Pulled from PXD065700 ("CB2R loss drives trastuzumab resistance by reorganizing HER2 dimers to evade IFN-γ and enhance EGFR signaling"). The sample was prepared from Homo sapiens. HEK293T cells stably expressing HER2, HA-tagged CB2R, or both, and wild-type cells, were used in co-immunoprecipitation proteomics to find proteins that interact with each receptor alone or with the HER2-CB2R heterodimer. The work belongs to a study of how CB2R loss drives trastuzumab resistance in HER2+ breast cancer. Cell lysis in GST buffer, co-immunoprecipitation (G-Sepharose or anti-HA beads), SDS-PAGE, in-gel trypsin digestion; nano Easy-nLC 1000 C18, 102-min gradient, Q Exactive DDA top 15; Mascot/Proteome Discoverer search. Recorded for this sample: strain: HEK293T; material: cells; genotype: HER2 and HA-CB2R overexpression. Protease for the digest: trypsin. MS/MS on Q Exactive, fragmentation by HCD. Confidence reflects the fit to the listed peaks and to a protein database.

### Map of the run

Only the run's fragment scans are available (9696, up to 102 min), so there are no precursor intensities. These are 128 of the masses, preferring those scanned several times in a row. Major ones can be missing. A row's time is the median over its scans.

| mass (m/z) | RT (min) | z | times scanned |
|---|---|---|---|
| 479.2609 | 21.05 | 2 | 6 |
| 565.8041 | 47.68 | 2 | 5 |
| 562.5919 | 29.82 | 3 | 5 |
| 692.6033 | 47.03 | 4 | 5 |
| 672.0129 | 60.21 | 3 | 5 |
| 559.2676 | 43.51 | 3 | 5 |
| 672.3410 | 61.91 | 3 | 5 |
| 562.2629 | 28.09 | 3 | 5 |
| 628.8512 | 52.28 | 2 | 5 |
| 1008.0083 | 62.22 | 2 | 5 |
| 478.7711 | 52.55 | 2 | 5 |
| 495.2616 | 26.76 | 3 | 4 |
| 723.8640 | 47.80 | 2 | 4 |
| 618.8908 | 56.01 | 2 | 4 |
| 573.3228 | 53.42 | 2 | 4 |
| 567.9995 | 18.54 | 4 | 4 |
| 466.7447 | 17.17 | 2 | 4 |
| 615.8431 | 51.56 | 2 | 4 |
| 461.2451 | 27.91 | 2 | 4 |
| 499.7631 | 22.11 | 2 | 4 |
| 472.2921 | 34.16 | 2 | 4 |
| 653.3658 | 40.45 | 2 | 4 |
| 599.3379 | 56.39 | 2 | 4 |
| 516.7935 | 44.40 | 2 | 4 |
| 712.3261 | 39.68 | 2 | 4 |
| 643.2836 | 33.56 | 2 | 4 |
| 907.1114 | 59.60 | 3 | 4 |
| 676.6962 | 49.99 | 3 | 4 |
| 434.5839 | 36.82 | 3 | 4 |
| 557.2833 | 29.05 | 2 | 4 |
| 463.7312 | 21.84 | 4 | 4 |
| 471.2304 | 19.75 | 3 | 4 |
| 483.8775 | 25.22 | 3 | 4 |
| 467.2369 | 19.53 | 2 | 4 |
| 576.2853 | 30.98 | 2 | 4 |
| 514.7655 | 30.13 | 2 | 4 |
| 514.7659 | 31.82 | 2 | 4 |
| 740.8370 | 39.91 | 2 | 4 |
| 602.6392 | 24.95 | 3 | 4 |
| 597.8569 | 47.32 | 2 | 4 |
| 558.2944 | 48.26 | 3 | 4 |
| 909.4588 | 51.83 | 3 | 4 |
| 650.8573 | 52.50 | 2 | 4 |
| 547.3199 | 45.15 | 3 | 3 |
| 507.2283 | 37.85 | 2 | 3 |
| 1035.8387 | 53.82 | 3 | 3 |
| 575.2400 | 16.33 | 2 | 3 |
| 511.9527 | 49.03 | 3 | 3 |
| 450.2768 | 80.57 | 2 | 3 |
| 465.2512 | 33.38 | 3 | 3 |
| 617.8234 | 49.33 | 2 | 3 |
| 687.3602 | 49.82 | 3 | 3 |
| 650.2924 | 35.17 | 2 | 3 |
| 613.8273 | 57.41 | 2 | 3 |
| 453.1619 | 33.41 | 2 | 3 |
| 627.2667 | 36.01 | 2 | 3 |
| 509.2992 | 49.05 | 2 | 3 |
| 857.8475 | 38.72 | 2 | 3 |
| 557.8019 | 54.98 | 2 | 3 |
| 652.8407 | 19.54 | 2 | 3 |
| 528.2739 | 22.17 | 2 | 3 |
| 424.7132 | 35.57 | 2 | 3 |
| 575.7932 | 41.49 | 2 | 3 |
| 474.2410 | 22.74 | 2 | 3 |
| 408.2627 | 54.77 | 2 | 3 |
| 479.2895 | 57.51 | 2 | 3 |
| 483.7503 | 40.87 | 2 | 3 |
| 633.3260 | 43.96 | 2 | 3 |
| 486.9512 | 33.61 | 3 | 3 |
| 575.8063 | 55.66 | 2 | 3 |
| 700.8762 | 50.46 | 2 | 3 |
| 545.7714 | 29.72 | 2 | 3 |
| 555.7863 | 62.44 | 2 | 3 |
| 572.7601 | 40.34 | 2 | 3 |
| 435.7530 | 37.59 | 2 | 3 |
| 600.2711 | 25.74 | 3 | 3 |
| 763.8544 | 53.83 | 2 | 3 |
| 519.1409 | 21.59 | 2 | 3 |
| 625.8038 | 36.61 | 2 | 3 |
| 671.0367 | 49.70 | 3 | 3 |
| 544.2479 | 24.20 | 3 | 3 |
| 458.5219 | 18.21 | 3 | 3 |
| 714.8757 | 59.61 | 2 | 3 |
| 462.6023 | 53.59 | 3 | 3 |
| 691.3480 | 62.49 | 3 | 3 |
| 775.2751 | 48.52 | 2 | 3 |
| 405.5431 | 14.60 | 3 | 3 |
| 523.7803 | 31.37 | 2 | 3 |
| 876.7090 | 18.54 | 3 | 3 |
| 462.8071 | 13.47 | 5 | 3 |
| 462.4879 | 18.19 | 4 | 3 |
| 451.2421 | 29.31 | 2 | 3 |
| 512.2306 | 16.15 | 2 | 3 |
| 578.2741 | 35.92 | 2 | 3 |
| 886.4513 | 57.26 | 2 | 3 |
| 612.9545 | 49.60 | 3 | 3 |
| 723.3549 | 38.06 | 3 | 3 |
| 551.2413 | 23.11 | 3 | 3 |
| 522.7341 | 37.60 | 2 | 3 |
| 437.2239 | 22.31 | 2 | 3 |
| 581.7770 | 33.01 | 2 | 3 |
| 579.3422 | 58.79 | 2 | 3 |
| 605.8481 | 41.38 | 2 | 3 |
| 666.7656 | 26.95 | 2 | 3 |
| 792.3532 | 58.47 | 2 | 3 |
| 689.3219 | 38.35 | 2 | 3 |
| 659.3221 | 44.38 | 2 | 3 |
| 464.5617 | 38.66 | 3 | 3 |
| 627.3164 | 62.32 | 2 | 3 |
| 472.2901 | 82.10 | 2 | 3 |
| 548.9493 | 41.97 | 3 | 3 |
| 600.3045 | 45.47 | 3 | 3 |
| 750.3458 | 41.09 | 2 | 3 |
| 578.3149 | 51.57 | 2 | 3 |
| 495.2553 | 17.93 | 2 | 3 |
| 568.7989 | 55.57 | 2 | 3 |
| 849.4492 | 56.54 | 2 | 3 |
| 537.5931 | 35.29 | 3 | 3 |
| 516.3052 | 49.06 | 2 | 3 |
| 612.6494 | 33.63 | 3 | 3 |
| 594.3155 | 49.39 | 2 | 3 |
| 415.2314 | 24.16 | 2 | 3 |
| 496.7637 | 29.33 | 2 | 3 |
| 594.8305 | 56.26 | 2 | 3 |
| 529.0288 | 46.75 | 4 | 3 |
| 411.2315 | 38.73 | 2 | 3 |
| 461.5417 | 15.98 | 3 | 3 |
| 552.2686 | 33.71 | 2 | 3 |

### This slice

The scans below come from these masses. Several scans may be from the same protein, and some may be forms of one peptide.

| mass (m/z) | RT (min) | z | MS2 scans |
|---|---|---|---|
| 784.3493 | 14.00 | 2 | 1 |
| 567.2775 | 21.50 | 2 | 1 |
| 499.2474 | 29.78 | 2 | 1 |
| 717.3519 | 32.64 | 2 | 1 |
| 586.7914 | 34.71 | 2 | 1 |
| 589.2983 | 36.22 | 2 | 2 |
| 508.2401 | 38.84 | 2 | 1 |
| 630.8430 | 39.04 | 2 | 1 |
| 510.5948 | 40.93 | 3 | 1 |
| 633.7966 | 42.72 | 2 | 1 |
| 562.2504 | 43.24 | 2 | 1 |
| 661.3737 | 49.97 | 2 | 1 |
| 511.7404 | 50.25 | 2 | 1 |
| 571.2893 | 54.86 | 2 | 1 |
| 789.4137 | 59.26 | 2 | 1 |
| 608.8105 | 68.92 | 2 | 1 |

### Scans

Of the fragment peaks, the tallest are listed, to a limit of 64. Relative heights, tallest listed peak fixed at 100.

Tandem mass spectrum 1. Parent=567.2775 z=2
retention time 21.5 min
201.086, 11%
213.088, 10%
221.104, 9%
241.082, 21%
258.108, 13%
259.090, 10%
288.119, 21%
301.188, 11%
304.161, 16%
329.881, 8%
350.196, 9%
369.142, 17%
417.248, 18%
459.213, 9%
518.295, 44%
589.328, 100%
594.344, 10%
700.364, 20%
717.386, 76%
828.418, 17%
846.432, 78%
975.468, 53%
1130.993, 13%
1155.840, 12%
Hits:
#1 SAEEQATIER (0.99)
Protein: Small ribosomal subunit protein uS7m (MRPS7, Q9Y2R9)
Identified fragments: 201.086 is internal-AE | 241.082 is internal-EE-H2O | 258.108 is internal-EQ | 259.090 is internal-EE | 288.119 is b(3) | 304.161 is y(2) | 350.196 is y(6)-H2O++ | 417.248 is y(3) | 518.295 is y(4) | 589.328 is y(5) | 700.364 is y(6)-NH3 | 717.386 is y(6) | 828.418 is y(7)-H2O | 846.432 is y(7) | 975.468 is y(8)

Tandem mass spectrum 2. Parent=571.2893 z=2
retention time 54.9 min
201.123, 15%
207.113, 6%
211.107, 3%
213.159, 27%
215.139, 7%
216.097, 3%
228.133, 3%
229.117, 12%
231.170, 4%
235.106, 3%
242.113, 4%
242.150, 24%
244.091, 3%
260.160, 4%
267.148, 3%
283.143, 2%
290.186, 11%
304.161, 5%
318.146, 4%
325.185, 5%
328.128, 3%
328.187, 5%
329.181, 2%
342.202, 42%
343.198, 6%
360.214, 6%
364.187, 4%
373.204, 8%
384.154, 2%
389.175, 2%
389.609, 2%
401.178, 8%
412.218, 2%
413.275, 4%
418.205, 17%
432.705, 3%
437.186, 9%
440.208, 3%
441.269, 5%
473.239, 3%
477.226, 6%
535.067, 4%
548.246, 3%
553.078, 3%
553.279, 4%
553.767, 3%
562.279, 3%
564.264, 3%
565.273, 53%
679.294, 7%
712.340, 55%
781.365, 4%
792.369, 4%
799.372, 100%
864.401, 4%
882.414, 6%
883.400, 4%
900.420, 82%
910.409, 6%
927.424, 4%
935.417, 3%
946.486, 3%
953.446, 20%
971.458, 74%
Hits:
#1 GLATSFFNER (0.99)
Protein: ATP-dependent RNA helicase DDX3X (DDX3X, O00571)
Identified fragments: 207.113 is internal-SF-CO | 216.097 is internal-NE-CO | 235.106 is internal-SF | 242.150 is b(3) | 244.091 is internal-NE | 304.161 is y(2) | 325.185 is b(4)-H2O | 343.198 is b(4) | 401.178 is y(3)-NH3 | 412.218 is b(5)-H2O | 418.205 is y(3) | 477.226 is y(8)-H2O++ | 548.246 is y(4)-NH3 | 562.279 is parent-H2O++ | 565.273 is y(4) | 712.340 is y(5) | 781.365 is y(6)-H2O | 799.372 is y(6) | 882.414 is y(7)-H2O | 883.400 is y(7)-NH3 | 900.420 is y(7) | 953.446 is y(8)-H2O | 971.458 is y(8)

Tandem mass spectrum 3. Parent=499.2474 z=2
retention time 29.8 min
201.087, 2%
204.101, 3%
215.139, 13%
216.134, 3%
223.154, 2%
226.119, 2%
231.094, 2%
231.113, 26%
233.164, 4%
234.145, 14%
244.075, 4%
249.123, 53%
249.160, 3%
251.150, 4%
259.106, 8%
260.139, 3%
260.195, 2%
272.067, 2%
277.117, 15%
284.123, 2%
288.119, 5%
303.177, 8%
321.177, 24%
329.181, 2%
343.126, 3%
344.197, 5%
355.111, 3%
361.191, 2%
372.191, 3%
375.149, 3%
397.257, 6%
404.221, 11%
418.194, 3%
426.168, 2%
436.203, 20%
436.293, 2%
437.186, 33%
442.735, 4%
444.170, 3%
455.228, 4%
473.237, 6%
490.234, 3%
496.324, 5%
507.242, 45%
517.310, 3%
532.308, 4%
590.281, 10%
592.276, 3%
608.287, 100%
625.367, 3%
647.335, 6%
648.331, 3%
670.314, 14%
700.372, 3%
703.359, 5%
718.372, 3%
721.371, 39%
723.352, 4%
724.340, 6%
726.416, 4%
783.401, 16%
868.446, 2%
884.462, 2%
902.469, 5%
Hits:
#1 EFITADSSK (0.99)
Protein: mRNA cap guanine-N(7) methyltransferase (RNMT, O43148)
Identified fragments: 215.139 is internal-IT | 216.134 is y(2)-H2O | 234.145 is y(2) | 249.123 is a(2) | 259.106 is b(2)-H2O | 277.117 is b(2) | 288.119 is internal-TAD | 321.177 is y(3) | 361.191 is y(7)++ | 372.191 is b(3)-H2O | 375.149 is internal-TADS | 418.194 is y(4)-H2O | 436.203 is y(4) | 473.237 is b(4)-H2O | 490.234 is parent-H2O++ | 507.242 is y(5) | 590.281 is y(6)-H2O | 608.287 is y(6) | 703.359 is y(7)-H2O | 721.371 is y(7) | 868.446 is y(8)

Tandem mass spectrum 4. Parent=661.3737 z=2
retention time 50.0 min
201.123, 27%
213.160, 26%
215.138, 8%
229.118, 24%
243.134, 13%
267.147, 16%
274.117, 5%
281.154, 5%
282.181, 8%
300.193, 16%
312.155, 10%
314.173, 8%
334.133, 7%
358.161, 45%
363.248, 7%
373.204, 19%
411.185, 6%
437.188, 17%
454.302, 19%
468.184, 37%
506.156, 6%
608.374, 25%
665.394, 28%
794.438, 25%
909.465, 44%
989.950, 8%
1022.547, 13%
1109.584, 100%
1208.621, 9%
Hits:
#1 LVSLDEGPGPPIK (0.99)
Protein: Ubiquitin carboxyl-terminal hydrolase 9X (USP9X, Q93008) (or a close relative)
Identified fragments: 201.123 is internal-SL | 213.160 is b(2) | 229.118 is internal-LD | 282.181 is b(3)-H2O | 300.193 is b(3) | 358.161 is internal-LDE | 454.302 is y(4) | 608.374 is y(6) | 665.394 is y(7) | 794.438 is y(8) | 909.465 is y(9) | 1022.547 is y(10) | 1109.584 is y(11)

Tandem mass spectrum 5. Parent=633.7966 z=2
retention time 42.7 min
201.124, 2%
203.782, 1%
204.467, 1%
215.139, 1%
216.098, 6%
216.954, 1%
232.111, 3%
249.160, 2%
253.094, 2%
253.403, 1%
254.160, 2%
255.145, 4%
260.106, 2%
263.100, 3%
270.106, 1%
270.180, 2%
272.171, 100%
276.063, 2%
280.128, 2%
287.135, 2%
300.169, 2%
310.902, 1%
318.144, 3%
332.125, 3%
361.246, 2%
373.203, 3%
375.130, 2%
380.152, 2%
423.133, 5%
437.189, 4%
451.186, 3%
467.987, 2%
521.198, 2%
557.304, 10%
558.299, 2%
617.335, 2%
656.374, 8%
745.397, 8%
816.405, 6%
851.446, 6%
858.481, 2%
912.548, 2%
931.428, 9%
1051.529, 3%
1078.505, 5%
Hits:
#1 STFDC(cam)VVADPR (0.99)
Protein: Sorting nexin-9 (SNX9, Q9Y5X1)
Identified fragments: 232.111 is internal-C(cam)V-CO | 254.160 is y(2)-H2O | 255.145 is y(2)-NH3 | 260.106 is internal-C(cam)V | 263.100 is internal-FD | 270.180 is internal-VVA | 272.171 is y(2) | 276.063 is internal-DC(cam) | 318.144 is b(3)-H2O | 423.133 is internal-FDC(cam) | 451.186 is b(4) | 557.304 is y(5) | 656.374 is y(6) | 816.405 is y(7) | 931.428 is y(8) | 1078.505 is y(9)

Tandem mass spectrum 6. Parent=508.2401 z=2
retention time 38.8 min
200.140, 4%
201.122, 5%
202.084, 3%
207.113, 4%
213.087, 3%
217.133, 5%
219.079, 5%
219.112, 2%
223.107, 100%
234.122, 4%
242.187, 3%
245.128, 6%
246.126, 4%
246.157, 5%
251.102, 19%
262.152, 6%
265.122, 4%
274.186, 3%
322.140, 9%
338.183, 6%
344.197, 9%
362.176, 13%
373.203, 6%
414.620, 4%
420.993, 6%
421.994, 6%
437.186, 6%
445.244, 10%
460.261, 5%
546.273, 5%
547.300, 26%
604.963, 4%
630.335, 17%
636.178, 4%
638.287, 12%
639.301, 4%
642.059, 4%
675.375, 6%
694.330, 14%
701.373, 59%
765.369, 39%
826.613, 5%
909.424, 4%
Hits:
#1 SYAM(ox)SWVR (0.99)
Identified fragments: 219.079 is internal-AM(ox) | 223.107 is a(2) | 251.102 is b(2) | 274.186 is y(2) | 322.140 is b(3) | 460.261 is y(3) | 547.300 is y(4) | 630.335 is y(5)-CH4SO | 694.330 is y(5) | 701.373 is y(6)-CH4SO | 765.369 is y(6)

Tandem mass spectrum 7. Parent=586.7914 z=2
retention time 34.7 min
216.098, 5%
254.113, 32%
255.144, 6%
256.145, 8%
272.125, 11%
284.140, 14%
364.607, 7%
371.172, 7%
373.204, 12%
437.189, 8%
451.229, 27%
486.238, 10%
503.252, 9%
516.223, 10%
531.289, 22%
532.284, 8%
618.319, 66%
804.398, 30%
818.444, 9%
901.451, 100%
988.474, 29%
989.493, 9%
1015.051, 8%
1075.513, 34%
Hits:
#1 PSSPWSSTAPR (0.99)
Protein: Trinucleotide repeat-containing gene 6B protein (TNRC6B, Q9UPQ9)
Identified fragments: 254.113 is b(3)-H2O | 255.144 is y(2)-NH3 | 256.145 is internal-PW-CO | 272.125 is b(3) | 284.140 is internal-PW | 371.172 is internal-SPW | 451.229 is y(8)++ | 531.289 is y(5) | 618.319 is y(6) | 804.398 is y(7) | 901.451 is y(8) | 988.474 is y(9) | 1075.513 is y(10)

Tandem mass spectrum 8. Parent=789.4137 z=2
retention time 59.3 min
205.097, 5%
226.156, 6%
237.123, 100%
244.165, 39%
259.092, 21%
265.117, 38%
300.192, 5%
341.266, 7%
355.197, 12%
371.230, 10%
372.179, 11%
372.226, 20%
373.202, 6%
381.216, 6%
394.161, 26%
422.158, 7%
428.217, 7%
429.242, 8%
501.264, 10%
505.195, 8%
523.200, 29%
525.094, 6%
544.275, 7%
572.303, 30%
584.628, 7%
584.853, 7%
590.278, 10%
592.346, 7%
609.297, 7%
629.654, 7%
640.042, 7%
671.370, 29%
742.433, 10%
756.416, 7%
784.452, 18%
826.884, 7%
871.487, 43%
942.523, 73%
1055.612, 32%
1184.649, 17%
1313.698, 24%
Hits:
#1 TYEEIASLVAEQPK (0.99)
Protein: Sorting nexin-9 (SNX9, Q9Y5X1)
Identified fragments: 226.156 is y(2)-H2O | 237.123 is a(2) | 244.165 is y(2) | 259.092 is internal-EE | 265.117 is b(2) | 300.192 is internal-SLV | 355.197 is y(3)-NH3 | 371.230 is internal-ASLV | 372.226 is y(3) | 394.161 is b(3) | 422.158 is internal-YEE | 501.264 is y(4) | 505.195 is b(4)-H2O | 523.200 is b(4) | 572.303 is y(5) | 671.370 is y(6) | 784.452 is y(7) | 871.487 is y(8) | 942.523 is y(9) | 1055.612 is y(10) | 1184.649 is y(11) | 1313.698 is y(12)

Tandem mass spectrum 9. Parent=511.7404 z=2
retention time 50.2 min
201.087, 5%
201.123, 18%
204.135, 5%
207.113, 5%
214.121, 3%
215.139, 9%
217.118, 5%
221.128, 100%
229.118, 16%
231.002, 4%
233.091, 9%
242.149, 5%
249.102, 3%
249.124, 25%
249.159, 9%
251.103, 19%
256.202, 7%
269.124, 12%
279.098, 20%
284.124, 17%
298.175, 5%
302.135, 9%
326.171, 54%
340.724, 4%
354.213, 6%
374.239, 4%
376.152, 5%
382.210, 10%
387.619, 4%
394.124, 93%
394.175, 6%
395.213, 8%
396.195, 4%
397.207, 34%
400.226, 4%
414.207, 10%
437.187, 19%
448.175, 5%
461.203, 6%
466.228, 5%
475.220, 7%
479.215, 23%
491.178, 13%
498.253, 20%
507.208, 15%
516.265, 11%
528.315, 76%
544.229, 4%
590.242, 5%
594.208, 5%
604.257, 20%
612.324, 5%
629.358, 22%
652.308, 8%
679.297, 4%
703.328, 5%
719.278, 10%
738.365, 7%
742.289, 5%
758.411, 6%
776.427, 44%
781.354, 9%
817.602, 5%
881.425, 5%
Hits:
#1 YDDIPVEAT (0.98)
Protein: ATP-dependent RNA helicase DDX3X (DDX3X, O00571) (or a close relative)
Identified fragments: 251.103 is a(2) | 279.098 is b(2) | 302.135 is y(3)-H2O | 326.171 is internal-DIP | 394.124 is b(3) | 397.207 is internal-PVEA | 479.215 is a(4) | 498.253 is y(5)-H2O | 507.208 is b(4) | 516.265 is y(5) | 604.257 is b(5) | 703.328 is b(6)

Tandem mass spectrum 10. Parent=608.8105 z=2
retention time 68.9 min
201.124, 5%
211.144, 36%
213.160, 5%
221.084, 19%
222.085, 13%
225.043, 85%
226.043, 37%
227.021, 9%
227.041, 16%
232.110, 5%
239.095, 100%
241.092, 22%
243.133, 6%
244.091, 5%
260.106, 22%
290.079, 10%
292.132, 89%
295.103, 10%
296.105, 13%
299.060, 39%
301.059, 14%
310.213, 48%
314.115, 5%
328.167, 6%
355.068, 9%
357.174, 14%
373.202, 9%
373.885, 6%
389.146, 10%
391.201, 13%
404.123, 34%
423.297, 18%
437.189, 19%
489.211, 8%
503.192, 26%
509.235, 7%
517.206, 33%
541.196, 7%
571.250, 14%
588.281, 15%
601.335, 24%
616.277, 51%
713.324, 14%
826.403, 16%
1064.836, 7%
Hits:
#1 VC(cam)ENIPIVLC(cam) (0.99)
Protein: GTP-binding nuclear protein Ran (RAN, P62826)
Identified fragments: 232.110 is a(2) | 260.106 is b(2) | 292.132 is y(2) | 310.213 is internal-PIV | 357.174 is internal-ENI | 389.146 is b(3) | 391.201 is y(3) | 404.123 is internal-C(cam)EN | 423.297 is internal-IPIV | 503.192 is b(4) | 517.206 is internal-C(cam)ENI | 588.281 is a(5) | 601.335 is y(5) | 616.277 is b(5) | 713.324 is b(6) | 826.403 is b(7)

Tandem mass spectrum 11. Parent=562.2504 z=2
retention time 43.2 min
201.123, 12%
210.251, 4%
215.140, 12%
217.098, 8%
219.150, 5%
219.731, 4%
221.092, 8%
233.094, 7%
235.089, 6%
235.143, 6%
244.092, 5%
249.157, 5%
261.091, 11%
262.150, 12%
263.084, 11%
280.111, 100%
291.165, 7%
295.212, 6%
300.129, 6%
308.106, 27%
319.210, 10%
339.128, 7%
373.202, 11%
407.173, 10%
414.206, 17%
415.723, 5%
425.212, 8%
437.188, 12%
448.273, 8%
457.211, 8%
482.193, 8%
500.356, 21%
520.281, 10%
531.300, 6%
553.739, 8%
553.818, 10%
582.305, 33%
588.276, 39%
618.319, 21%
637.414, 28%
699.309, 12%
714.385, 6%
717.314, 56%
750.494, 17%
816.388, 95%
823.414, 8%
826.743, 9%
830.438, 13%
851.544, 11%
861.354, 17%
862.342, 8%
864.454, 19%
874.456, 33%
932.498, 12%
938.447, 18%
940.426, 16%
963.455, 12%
Hits:
#1 C(cam)FVEYYSR (0.99)
Protein: Nuclear cap-binding protein subunit 2 (NCBP2, P52298)
Identified fragments: 262.150 is y(2) | 280.111 is a(2) | 308.106 is b(2) | 407.173 is b(3) | 425.212 is y(3) | 553.739 is parent-NH3++ | 588.276 is y(4) | 699.309 is y(5)-H2O | 717.314 is y(5) | 816.388 is y(6) | 862.342 is b(6) | 963.455 is y(7)

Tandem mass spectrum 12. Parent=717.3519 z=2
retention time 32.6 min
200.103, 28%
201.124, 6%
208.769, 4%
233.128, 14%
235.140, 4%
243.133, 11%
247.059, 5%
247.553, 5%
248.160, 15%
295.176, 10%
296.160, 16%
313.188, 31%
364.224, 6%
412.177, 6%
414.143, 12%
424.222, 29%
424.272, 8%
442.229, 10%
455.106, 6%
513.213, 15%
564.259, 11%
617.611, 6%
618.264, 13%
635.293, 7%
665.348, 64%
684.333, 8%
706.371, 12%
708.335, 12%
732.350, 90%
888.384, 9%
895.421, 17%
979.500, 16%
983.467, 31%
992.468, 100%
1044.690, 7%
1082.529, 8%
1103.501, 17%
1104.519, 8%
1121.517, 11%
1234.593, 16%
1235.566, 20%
Hits:
#1 QALEPYPANESSK (0.99)
Protein: mRNA cap guanine-N(7) methyltransferase (RNMT, O43148)
Identified fragments: 200.103 is b(2) | 243.133 is internal-LE | 295.176 is b(3)-H2O | 296.160 is b(3)-NH3 | 313.188 is b(3) | 424.222 is b(4)-H2O | 442.229 is b(4) | 564.259 is y(5) | 618.264 is y(6)-NH3 | 635.293 is y(6) | 684.333 is b(6)-H2O | 708.335 is parent-H2O++ | 732.350 is y(7) | 895.421 is y(8) | 992.468 is y(9) | 1103.501 is y(10)-H2O | 1121.517 is y(10) | 1234.593 is y(11)

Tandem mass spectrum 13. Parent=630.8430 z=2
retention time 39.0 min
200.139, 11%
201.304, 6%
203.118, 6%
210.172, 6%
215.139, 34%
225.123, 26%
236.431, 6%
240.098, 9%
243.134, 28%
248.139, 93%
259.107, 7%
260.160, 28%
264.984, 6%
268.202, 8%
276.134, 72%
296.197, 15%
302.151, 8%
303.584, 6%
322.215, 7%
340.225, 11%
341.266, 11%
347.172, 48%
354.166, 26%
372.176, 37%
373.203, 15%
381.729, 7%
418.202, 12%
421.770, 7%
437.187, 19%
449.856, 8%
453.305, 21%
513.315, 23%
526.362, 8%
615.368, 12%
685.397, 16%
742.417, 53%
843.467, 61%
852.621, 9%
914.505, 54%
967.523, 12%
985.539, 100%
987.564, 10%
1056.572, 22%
Hits:
#1 (cam)-FAAATGATPIAGR (0.85)
Protein: Small ribosomal subunit protein uS2 (RPSA, P08865) (or a close relative)
Identified fragments: 248.139 is a(2) | 276.134 is b(2) | 347.172 is b(3) | 418.202 is b(4) | 513.315 is y(5) | 685.397 is y(7) | 742.417 is y(8) | 843.467 is y(9) | 914.505 is y(10) | 967.523 is y(11)-H2O | 985.539 is y(11) | 1056.572 is y(12)

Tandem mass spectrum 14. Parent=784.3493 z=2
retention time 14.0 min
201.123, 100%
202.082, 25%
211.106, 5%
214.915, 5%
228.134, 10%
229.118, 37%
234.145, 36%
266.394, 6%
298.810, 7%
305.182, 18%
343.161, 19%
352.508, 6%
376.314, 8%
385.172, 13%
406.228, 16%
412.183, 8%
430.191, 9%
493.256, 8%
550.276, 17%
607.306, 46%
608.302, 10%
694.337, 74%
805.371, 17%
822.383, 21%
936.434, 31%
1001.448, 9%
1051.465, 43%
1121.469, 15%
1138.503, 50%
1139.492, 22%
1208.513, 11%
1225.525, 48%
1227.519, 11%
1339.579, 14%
Hits:
#1 DLNSSDNQSGGSTASK (0.99)
Protein: ATP-dependent RNA helicase DDX3X (DDX3X, O00571)
Identified fragments: 201.123 is a(2) | 202.082 is internal-NS | 211.106 is b(2)-H2O | 228.134 is internal-LN | 229.118 is b(2) | 234.145 is y(2) | 305.182 is y(3) | 343.161 is b(3) | 406.228 is y(4) | 412.183 is b(4)-H2O | 430.191 is b(4) | 493.256 is y(5) | 550.276 is y(6) | 607.306 is y(7) | 694.337 is y(8) | 805.371 is y(9)-NH3 | 822.383 is y(9) | 936.434 is y(10) | 1051.465 is y(11) | 1121.469 is y(12)-NH3 | 1138.503 is y(12) | 1208.513 is y(13)-NH3 | 1225.525 is y(13) | 1339.579 is y(14)

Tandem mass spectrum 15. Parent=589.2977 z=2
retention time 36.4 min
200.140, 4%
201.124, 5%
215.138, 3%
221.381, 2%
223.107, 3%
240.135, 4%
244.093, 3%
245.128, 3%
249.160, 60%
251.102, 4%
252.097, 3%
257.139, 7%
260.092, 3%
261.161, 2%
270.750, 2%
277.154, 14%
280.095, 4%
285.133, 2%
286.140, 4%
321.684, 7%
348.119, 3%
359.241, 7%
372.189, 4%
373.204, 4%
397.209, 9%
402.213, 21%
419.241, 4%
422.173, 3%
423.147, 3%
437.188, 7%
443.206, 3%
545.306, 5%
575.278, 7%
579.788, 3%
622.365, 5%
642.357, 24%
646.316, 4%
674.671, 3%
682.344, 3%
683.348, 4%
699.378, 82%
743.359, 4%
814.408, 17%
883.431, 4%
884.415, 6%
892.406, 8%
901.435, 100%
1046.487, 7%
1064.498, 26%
Hits:
#1 IYSDGPGEALR (0.99)
Protein: ATP-dependent RNA helicase DDX3X (DDX3X, O00571)
Identified fragments: 223.107 is internal-YS-CO | 249.160 is a(2) | 251.102 is internal-YS | 277.154 is b(2) | 321.684 is y(6)++ | 359.241 is y(3) | 545.306 is y(5) | 642.357 is y(6) | 682.344 is y(7)-NH3 | 699.378 is y(7) | 814.408 is y(8) | 883.431 is y(9)-H2O | 884.415 is y(9)-NH3 | 901.435 is y(9) | 1046.487 is y(10)-H2O | 1064.498 is y(10)

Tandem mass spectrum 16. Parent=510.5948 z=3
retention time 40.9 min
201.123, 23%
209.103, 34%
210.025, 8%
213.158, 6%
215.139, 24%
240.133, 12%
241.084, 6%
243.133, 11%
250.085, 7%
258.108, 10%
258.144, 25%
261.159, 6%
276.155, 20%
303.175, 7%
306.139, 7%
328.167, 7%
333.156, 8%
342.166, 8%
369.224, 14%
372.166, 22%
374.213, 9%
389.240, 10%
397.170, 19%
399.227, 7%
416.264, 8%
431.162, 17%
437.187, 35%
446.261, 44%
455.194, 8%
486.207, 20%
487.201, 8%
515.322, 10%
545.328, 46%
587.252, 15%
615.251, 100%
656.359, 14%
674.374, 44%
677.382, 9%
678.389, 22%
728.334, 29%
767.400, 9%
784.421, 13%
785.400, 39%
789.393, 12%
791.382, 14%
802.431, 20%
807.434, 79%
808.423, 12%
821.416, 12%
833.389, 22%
Hits:
#1 AHYNELQEVGLEK (0.99)
Protein: mRNA cap guanine-N(7) methyltransferase (RNMT, O43148)
Identified fragments: 209.103 is b(2) | 215.139 is internal-EL-CO | 243.133 is internal-EL | 258.108 is internal-QE | 258.144 is y(2)-H2O | 276.155 is y(2) | 372.166 is b(3) | 389.240 is y(3) | 446.261 is y(4) | 486.207 is b(4) | 545.328 is y(5) | 587.252 is a(5) | 615.251 is b(5) | 656.359 is y(6)-H2O | 674.374 is y(6) | 728.334 is b(6) | 784.421 is y(7)-H2O | 785.400 is y(7)-NH3 | 802.431 is y(7)

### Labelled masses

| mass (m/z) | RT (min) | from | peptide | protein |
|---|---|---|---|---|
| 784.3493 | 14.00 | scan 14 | DLNSSDNQSGGSTASK | DDX3X |
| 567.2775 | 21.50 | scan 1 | SAEEQATIER | MRPS7 |
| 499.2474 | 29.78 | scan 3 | EFITADSSK | RNMT |
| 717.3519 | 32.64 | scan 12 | QALEPYPANESSK | RNMT |
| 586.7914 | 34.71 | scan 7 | PSSPWSSTAPR | TNRC6B |
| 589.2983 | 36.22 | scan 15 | IYSDGPGEALR | DDX3X |
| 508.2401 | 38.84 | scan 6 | SYAM(ox)SWVR | - |
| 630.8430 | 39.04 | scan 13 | (cam)-FAAATGATPIAGR | RPSA (or a close relative) |
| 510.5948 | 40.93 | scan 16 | AHYNELQEVGLEK | RNMT |
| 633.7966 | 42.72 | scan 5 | STFDC(cam)VVADPR | SNX9 |
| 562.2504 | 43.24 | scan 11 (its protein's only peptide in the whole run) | C(cam)FVEYYSR | NCBP2 (rests on one peptide) |
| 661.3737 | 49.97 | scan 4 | LVSLDEGPGPPIK | USP9X (or a close relative) |
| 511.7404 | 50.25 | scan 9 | YDDIPVEAT | DDX3X (or a close relative) |
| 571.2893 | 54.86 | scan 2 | GLATSFFNER | DDX3X |
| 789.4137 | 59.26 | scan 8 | TYEEIASLVAEQPK | SNX9 |
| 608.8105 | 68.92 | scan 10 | VC(cam)ENIPIVLC(cam) | RAN |

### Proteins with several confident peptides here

- Scans 2, 9, 14 and 15: 4 peptides of ATP-dependent RNA helicase DDX3X (DDX3X, O00571). These scans cover residues 20-35, 163-171, 242-252 and 539-548 of its 662 residues. 1 of the peptides could also come from a close relative.
- Scans 3, 12 and 16: 3 peptides of mRNA cap guanine-N(7) methyltransferase (RNMT, O43148). These scans cover residues 151-163, 256-264 and 416-428 of its 476 residues.
- Scans 5 and 8: 2 peptides of Sorting nexin-9 (SNX9, Q9Y5X1). These scans cover residues 248-258 and 470-483 of its 595 residues.